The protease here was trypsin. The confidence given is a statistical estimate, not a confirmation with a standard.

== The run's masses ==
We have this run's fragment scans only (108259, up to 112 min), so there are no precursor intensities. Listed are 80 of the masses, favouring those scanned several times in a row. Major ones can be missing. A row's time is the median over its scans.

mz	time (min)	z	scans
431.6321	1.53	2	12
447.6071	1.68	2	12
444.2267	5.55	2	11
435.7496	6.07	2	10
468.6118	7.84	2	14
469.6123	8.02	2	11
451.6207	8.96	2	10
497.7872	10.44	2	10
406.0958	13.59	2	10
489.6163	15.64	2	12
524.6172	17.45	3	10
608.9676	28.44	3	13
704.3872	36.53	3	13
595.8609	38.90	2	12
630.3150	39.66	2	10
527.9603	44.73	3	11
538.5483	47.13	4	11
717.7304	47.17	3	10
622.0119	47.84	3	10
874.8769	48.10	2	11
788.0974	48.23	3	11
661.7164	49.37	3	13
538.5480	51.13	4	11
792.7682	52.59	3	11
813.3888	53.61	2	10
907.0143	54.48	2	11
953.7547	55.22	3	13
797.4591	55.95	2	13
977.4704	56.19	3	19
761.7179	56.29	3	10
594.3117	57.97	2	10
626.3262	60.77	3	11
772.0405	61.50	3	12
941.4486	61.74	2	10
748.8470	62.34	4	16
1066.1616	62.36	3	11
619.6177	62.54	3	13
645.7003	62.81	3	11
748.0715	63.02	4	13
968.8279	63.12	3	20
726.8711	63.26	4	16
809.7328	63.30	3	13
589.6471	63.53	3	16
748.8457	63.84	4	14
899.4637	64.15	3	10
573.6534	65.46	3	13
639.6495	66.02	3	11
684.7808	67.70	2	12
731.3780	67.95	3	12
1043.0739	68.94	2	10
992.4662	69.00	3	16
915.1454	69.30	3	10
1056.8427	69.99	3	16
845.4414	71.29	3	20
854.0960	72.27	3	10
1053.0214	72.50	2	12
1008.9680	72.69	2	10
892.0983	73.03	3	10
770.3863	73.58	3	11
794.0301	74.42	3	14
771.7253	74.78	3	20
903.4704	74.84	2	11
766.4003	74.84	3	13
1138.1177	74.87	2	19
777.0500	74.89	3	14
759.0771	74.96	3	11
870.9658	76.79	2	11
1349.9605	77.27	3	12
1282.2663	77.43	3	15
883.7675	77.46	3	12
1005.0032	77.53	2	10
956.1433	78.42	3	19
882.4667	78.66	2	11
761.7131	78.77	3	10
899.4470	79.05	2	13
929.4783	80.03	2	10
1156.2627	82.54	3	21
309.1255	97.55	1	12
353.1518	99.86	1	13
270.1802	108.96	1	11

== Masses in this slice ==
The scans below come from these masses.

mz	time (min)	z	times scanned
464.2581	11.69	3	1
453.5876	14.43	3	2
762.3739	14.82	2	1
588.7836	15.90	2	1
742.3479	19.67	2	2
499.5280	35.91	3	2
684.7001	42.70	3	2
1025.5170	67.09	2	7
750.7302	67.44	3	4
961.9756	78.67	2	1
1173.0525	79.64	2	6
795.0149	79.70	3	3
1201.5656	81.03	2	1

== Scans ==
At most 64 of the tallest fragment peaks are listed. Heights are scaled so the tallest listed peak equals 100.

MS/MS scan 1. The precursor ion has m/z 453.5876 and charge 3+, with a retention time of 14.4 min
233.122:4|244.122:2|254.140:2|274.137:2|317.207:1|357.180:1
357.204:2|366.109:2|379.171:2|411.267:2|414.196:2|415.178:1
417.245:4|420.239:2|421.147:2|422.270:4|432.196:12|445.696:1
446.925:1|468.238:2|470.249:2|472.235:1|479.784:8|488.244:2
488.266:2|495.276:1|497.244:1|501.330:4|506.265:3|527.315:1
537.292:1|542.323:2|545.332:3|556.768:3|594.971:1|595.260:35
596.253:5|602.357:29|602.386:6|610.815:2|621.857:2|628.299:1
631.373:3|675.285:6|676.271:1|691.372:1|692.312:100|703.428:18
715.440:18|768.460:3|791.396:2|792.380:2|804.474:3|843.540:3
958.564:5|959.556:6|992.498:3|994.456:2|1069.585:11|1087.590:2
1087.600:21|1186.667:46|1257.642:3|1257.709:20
Candidate peptides: {"TAVEDKLGKLER": "near certain, 99%"}
Fragment assignments: 1186.667 = y10+ | 602.357 = y5+ | 1087.600 = y9+ | 1257.709 = y11+ | 715.440 = y6+ | 1069.585 = y9-H2O+ | 479.784 = y8++ | 958.564 = y8+ | 417.245 = y3+ | 422.270 = y7++ | 545.332 = y4+ | 843.540 = y7+ | 415.178 = int(AVED) | 472.235 = int(VEDK)

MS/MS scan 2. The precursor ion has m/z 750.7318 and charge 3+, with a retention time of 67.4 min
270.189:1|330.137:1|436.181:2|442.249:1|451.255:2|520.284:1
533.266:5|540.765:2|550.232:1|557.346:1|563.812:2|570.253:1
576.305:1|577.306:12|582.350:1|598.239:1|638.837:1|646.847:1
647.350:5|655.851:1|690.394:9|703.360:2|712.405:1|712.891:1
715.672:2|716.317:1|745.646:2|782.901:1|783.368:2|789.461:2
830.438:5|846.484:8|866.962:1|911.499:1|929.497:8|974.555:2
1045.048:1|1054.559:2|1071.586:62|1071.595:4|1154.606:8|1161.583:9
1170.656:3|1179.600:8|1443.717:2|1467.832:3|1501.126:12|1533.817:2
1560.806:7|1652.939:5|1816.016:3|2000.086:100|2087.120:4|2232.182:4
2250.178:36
Candidate peptides: {"YSPSYGKPLSVPQGVIGLMTR": "near certain, 99%"}
Fragment assignments: 2000.086 = y19+ | 2250.178 = parent+ | 577.306 = y5+ | 1161.583 = b11-H2O+ | 690.394 = y6+ | 1179.600 = b11+ | 846.484 = y8+ | 1560.806 = b15+ | 533.266 = int(PSYGK) | 1652.939 = y16+ | 2087.120 = y20+ | 1071.595 = y10+ | 1467.832 = y14+ | 1816.016 = y17+ | 1170.656 = y11+ | 1054.559 = y10-NH3+ | 789.461 = y7+ | 783.368 = b7+ | 540.765 = b10++ | 974.555 = y9+ | 1443.717 = b14-H2O+ | 520.284 = y4+ | 638.837 = b12++

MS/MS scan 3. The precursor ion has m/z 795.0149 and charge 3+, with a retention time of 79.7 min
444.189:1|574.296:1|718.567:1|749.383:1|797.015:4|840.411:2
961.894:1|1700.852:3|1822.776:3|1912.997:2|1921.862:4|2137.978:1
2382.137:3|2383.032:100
Candidate peptides: {"SC[Carbamidomethyl]TIVGDDPFAQTITDYVSAGK + a calcium ion in place of two protons (+37.947 Da) (site open)": "toss-up, 40%"}
Fragment assignments: 2383.032 = parent+ | 1921.862 = y18+ | 1822.776 = y17+ | 840.411 = y8+ | 444.189 = b4-H2O+ | 749.383 = y14++

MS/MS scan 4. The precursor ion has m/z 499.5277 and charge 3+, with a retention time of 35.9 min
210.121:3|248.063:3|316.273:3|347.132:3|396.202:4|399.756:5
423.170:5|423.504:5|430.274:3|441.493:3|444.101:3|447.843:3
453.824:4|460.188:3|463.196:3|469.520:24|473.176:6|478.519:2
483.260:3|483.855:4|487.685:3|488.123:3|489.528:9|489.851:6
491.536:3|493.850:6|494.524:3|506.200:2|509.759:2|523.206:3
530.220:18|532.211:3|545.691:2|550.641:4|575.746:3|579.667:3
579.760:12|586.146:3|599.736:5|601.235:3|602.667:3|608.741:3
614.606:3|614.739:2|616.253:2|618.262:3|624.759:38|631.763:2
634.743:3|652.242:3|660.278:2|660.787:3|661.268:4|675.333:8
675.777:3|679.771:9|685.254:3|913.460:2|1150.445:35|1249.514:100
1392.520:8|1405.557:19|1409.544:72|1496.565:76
Candidate peptides: not identified

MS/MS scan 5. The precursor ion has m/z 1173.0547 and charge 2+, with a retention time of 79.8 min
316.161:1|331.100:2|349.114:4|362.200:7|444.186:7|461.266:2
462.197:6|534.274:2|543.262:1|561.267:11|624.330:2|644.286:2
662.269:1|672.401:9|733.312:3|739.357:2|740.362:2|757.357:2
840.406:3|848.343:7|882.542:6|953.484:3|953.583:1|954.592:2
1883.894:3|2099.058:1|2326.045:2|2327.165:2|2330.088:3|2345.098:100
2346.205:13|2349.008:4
Candidate peptides: {"SC[Carbamidomethyl]TIVGDDPFAQTITDYVSAGK": "near certain, 99%"}
Fragment assignments: 561.267 = b5+ | 848.343 = b8+ | 362.200 = y4+ | 444.186 = b4-H2O+ | 462.197 = b4+ | 349.114 = b3+ | 733.312 = b7+ | 953.484 = y9+ | 840.406 = y8+ | 1883.894 = y18+ | 461.266 = y5+ | 624.330 = y6+ | 740.362 = y14-H2O++ | 331.100 = b3-H2O+ | 739.357 = y7+ | 543.262 = b5-H2O+ | 316.161 = int(PFA)

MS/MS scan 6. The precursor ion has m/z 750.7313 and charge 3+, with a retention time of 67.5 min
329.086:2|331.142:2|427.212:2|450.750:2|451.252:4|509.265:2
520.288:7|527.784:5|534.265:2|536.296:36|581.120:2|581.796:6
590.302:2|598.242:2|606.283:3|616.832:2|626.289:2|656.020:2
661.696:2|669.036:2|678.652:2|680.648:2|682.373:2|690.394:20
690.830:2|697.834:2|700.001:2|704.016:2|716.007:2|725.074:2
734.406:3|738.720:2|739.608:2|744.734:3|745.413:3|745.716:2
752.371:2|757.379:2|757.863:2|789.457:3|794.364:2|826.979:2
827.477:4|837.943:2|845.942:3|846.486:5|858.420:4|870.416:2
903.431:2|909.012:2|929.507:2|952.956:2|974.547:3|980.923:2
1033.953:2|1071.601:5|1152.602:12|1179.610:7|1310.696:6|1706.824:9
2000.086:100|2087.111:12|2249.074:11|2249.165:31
Same precursor as scan 2 and at about the same time. The peaks in common include that scan's y4+, y6+, y7+, y8+, y9+, y10+, y19+ and y20+.
Candidate peptides: {"YSPSYGKPLSVPQGVIGLMTR": "very likely, 90%"}
Fragment assignments: 2000.086 = y19+ | 536.296 = y10++ | 690.394 = y6+ | 2087.111 = y20+ | 1179.610 = b11+ | 520.288 = y4+ | 581.796 = b11-NH3++ | 846.486 = y8+ | 527.784 = y10-NH3++ | 1071.601 = y10+ | 827.477 = y16++ 13C | 789.457 = y7+ | 744.734 = parent-H2O+++ | 974.547 = y9+ | 734.406 = y14++ | 590.302 = b11++ | 598.242 = b5+ | 826.979 = y16++

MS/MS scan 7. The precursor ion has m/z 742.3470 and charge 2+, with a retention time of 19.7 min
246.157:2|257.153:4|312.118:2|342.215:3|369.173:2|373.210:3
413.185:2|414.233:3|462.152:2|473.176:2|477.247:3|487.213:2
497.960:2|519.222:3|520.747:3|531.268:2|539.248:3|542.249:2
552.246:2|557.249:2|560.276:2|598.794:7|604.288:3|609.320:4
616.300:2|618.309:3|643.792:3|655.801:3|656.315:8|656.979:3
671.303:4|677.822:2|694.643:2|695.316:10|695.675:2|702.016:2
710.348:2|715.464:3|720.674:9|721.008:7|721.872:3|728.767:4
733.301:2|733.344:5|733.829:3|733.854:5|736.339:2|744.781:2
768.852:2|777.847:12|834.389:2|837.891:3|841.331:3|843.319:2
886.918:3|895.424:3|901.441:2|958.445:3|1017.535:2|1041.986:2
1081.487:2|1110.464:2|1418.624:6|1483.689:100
Candidate peptides: {"ATDINEHVDDINK": "toss-up, 60%"}
Fragment assignments: 1483.689 = parent+ | 656.315 = y11++ | 598.794 = y10++ | 733.344 = parent-H2O++ | 733.829 = parent-NH3++ | 604.288 = y5+ | 542.249 = y9++ | 1110.464 = b10+

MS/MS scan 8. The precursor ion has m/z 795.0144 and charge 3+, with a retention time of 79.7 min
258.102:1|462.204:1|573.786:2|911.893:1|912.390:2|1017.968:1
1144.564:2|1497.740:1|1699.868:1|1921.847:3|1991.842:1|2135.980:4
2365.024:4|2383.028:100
Candidate peptides: {"SC[Carbamidomethyl]TIVGDDPFAQTITDYVSAGK, carrying a calcium ion in place of two protons (+37.947 Da) at an undetermined site": "toss-up, 40%"}
Fragment assignments: 2383.028 = parent+ | 2135.980 = y20+ | 1921.847 = y18+ | 912.390 = y17++ 13C | 462.204 = b4+ | 911.893 = y17++ | 1017.968 = y19++

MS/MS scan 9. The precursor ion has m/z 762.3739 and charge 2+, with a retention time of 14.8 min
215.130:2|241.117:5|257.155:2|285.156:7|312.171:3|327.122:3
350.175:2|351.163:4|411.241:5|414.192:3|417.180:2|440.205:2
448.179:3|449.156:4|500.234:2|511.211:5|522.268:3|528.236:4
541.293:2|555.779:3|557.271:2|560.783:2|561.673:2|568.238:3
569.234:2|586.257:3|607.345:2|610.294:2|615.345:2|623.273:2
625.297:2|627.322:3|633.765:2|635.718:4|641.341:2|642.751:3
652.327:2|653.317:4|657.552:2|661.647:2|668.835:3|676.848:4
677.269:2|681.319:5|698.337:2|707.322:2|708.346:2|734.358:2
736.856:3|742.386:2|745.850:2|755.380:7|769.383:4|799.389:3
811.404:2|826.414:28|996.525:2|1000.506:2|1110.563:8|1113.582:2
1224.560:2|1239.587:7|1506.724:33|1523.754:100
Candidate peptides: {"GNLENGIAQSEVHR": "near certain, 99%"}
Fragment assignments: 1523.754 = parent+ | 826.414 = y7+ | 1110.563 = y10+ | 755.380 = y6+ | 1239.587 = y11+ | 285.156 = b3+ | 511.211 = b5-NH3+ | 411.241 = y3+ | 681.319 = b7-NH3+ | 528.236 = b5+ | 676.848 = y12++ | 769.383 = b8+ | 568.238 = b6-NH3+ | 627.322 = y5+ | 555.779 = y10++ | 414.192 = b4+ | 996.525 = y9+ | 610.294 = y5-NH3+ | 698.337 = b7+

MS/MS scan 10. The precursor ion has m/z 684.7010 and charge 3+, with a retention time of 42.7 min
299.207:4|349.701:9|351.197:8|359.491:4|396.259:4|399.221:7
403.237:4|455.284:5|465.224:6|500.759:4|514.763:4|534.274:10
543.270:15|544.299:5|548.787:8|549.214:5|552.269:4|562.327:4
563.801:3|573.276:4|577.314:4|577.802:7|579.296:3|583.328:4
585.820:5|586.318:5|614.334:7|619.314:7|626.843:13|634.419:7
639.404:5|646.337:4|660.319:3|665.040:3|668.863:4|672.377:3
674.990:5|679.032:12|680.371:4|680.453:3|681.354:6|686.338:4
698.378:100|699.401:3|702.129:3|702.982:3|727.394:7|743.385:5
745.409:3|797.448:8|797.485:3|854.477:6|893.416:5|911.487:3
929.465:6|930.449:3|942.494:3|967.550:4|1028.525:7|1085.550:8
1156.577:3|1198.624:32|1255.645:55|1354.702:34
Candidate peptides: {"GISKEEVEGVGIGVPGPVNSK": "very likely, 90%"}
Fragment assignments: 698.378 = y7+ | 1255.645 = b13+ | 1354.702 = b14+ | 1198.624 = b12+ | 543.270 = b11++ | 679.032 = parent-NH3+++ | 534.274 = b11-H2O++ | 349.701 = y7++ | 797.448 = y8+ | 1085.550 = b11+ | 399.221 = y8++ | 1028.525 = b10+ | 619.314 = b13-H2O++ | 465.224 = b9++ | 681.354 = y7-NH3+ | 854.477 = y9+ | 929.465 = b9+ | 544.299 = y5+ | 743.385 = b7+ | 668.863 = b14-H2O++ | 967.550 = y10+ | 514.763 = b10++ | 562.327 = y12++ | 680.371 = y7-H2O+ | 583.328 = y6-H2O+

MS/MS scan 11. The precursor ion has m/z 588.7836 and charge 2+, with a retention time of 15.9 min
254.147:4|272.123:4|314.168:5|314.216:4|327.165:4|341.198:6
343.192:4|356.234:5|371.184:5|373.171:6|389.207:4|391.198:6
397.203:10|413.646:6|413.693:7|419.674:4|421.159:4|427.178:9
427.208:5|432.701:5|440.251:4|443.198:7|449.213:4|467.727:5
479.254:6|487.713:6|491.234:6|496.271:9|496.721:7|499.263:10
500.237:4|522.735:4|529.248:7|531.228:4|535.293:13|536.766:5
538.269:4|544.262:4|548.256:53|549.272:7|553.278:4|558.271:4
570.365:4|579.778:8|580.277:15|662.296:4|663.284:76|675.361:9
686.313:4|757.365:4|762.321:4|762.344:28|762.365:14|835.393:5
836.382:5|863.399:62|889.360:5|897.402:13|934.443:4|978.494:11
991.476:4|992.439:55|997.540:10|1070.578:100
Candidate peptides: {"AIETVDGC[Carbamidomethyl]VGR": "near certain, 99%"}
Fragment assignments: 663.284 = y6+ | 863.399 = y8+ | 992.439 = y9+ | 548.256 = y5+ | 762.344 = y7+ | 580.277 = parent-NH3++ | 397.203 = b4-H2O+ | 496.271 = b5-H2O+ | 579.778 = parent-H2O++ | 496.721 = y9++ | 487.713 = y9-H2O++ | 491.234 = y4+ | 373.171 = y7-NH3++ | 314.168 = b3+ | 531.228 = y5-NH3+ | 544.262 = y10-H2O++ | 272.123 = int(VDG)

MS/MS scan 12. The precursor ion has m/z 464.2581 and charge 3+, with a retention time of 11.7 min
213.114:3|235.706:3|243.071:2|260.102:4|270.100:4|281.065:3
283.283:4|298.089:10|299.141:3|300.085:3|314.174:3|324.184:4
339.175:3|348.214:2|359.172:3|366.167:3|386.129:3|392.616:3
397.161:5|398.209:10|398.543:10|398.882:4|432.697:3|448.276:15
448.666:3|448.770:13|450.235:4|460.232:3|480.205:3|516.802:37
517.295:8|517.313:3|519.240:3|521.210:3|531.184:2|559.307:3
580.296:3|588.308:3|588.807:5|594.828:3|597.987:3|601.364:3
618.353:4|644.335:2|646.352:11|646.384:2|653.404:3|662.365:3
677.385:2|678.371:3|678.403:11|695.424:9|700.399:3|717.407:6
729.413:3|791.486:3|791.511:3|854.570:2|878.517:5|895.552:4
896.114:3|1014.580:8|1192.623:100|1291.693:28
Candidate peptides: {"VVC[Carbamidomethyl]HSLPIRPGR": "very likely, 90%"}
Fragment assignments: 1192.623 = y10+ | 516.802 = y9++ | 1291.693 = y11+ | 448.276 = y8++ | 678.403 = y6-NH3+ | 646.352 = y11++ | 695.424 = y6+ | 1014.580 = y9-H2O+ | 397.161 = int(VC[Carbamidomethyl]H) | 878.517 = y8-NH3+ | 260.102 = int(VC[Carbamidomethyl]) | 588.308 = y10-NH3++ | 791.486 = y7-NH3+ | 359.172 = b3+ | 348.214 = y6++

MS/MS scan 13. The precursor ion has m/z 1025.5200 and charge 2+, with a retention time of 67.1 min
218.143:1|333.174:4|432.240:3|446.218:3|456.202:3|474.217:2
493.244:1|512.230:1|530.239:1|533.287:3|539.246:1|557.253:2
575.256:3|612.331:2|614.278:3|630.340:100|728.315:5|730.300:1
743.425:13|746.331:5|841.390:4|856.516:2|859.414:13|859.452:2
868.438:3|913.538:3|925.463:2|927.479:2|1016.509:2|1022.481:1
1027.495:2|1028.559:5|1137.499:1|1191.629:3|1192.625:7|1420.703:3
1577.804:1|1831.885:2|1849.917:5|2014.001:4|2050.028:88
Candidate peptides: {"SIDGTTGNIYDGLIPTVDAK": "near certain, 99%"}
Fragment assignments: 630.340 = y6+ | 2050.028 = parent+ | 859.414 = b9+ | 743.425 = y7+ | 1028.559 = y10+ | 728.315 = b8-H2O+ | 746.331 = b8+ | 1849.917 = y18+ | 841.390 = b9-H2O+ | 333.174 = y3+ | 913.538 = y9+ | 614.278 = b7-H2O+ | 1420.703 = b14+ | 533.287 = y5+ | 575.256 = b6+ | 432.240 = y4+ | 456.202 = b5-H2O+ | 1191.629 = y11+ | 1016.509 = parent-H2O++ | 859.452 = y17-NH3++ | 612.331 = y6-H2O+ | 856.516 = y8+ | 557.253 = b6-H2O+ | 925.463 = y18++ | 1831.885 = y18-H2O+ | 474.217 = b5+ | 1137.499 = b11+ | 1022.481 = b10+

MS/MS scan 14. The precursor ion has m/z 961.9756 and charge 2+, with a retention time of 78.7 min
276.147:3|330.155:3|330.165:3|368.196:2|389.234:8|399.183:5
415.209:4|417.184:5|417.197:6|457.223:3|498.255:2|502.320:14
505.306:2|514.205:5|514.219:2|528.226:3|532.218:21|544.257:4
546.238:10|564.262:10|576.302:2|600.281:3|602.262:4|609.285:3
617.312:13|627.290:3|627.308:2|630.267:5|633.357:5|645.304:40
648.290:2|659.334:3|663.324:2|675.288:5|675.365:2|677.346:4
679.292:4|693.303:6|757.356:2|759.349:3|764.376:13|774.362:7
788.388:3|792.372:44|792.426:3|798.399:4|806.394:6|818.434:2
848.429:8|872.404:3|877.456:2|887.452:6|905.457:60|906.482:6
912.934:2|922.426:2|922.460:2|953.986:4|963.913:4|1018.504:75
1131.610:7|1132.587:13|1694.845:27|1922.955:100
Candidate peptides: {"VETSDLFLPQC[Carbamidomethyl]MLLEK": "near certain, 99%"}
Fragment assignments: 1922.955 = parent+ | 1018.504 = y8+ | 905.457 = b8+ | 792.372 = b7+ | 645.304 = b6+ | 1694.845 = y14+ | 532.218 = b5+ | 502.320 = y4+ | 617.312 = a6+ | 764.376 = a7+ | 389.234 = y3+ | 774.362 = b7-H2O+ | 1131.610 = y9+ | 417.197 = b4+ | 887.452 = b8-H2O+ | 630.267 = int(PQC[Carbamidomethyl]ML) | 633.357 = y5+ | 399.183 = b4-H2O+ | 330.165 = b3+ | 627.290 = b6-H2O+ | 788.388 = y13-H2O++ | 514.219 = b5-H2O+ | 877.456 = a8+

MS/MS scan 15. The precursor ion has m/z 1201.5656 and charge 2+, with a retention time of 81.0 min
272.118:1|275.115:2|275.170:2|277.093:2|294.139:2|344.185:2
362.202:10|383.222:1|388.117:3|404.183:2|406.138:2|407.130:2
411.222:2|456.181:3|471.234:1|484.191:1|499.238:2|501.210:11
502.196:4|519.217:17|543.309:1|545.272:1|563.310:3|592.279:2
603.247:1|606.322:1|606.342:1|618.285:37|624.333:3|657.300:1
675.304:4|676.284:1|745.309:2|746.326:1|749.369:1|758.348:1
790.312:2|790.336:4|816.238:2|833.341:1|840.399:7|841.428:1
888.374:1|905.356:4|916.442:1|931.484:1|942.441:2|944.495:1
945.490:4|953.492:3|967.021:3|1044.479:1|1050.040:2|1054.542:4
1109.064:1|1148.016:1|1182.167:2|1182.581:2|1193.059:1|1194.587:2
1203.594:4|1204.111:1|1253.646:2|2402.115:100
Relative to scan 5, the neutral mass is about 57.02 Da heavier. Shared peaks include that scan's y4+, y6+, y8+ and y9+. Shifted by that mass: that scan's b3+ to 406.138, b4+ to 519.217, b5+ to 618.285, b7+ to 790.336, b8+ to 905.356.
Candidate peptides: {"[Carbamidomethyl]-SC[Carbamidomethyl]TIVGDDPFAQTITDYVSAGK": "likely, 75%"}
Fragment assignments: 618.285 = b5+ | 519.217 = b4+ | 501.210 = b4-H2O+ | 362.202 = y4+ | 840.399 = y8+ | 905.356 = b8+ | 675.304 = b6+ | 1054.542 = y10+ | 790.336 = b7+ | 953.492 = y9+ | 624.333 = y6+ | 406.138 = b3+ | 942.441 = y18++ | 344.185 = y4-H2O+ | 1182.581 = y11+ | 1253.646 = y12+ | 275.170 = y3+ | 277.093 = a2+ | 606.322 = y6-H2O+ | 749.369 = y14++ | 1193.059 = parent-NH3++ | 657.300 = b6-H2O+

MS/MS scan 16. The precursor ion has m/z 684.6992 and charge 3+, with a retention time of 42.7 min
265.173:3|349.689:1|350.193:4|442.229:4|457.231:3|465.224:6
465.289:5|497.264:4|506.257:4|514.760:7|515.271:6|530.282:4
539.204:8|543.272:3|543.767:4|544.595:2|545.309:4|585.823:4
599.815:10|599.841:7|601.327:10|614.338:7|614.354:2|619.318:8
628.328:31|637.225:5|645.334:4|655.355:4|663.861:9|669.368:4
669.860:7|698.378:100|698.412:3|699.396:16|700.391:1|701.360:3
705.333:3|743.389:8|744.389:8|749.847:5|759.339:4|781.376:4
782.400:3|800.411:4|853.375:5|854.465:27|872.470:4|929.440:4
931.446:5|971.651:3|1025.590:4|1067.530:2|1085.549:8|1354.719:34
The same precursor as scan 10 and at about the same time. Shared peaks include scan 10's b7+, b9++, b10++, b11+, b11++, b14+, y7+ and y9+.
Candidate peptides: {"GISKEEVEGVGIGVPGPVNSK": "very likely, 90%"}
Fragment assignments: 698.378 = y7+ | 1354.719 = b14+ | 628.328 = b13++ | 854.465 = y9+ | 601.327 = y6+ | 599.815 = b12++ | 619.318 = b13-H2O++ | 743.389 = b7+ | 1085.549 = b11+ | 514.760 = b10++ | 465.224 = b9++ | 515.271 = b5+ | 655.355 = y14++ | 506.257 = b10-NH3++ | 929.440 = b9+ | 497.264 = b5-H2O+ | 543.272 = b11++ | 1067.530 = b11-H2O+ | 349.689 = y7++

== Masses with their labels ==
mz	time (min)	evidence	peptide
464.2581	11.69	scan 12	VVC[Carbamidomethyl]HSLPIRPGR
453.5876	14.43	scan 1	TAVEDKLGKLER
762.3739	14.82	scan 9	GNLENGIAQSEVHR
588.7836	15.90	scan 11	AIETVDGC[Carbamidomethyl]VGR
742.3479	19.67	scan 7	ATDINEHVDDINK (uncertain)
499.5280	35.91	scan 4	no label
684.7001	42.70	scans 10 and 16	GISKEEVEGVGIGVPGPVNSK
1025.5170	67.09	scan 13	SIDGTTGNIYDGLIPTVDAK
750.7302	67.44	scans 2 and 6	YSPSYGKPLSVPQGVIGLMTR
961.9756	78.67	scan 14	VETSDLFLPQC[Carbamidomethyl]MLLEK
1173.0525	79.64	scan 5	SC[Carbamidomethyl]TIVGDDPFAQTITDYVSAGK
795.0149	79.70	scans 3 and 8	SC[Carbamidomethyl]TIVGDDPFAQTITDYVSAGK with a calcium ion in place of two protons (+37.947 Da); the site is not settled (only a guess)
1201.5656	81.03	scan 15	[Carbamidomethyl]-SC[Carbamidomethyl]TIVGDDPFAQTITDYVSAGK (uncertain)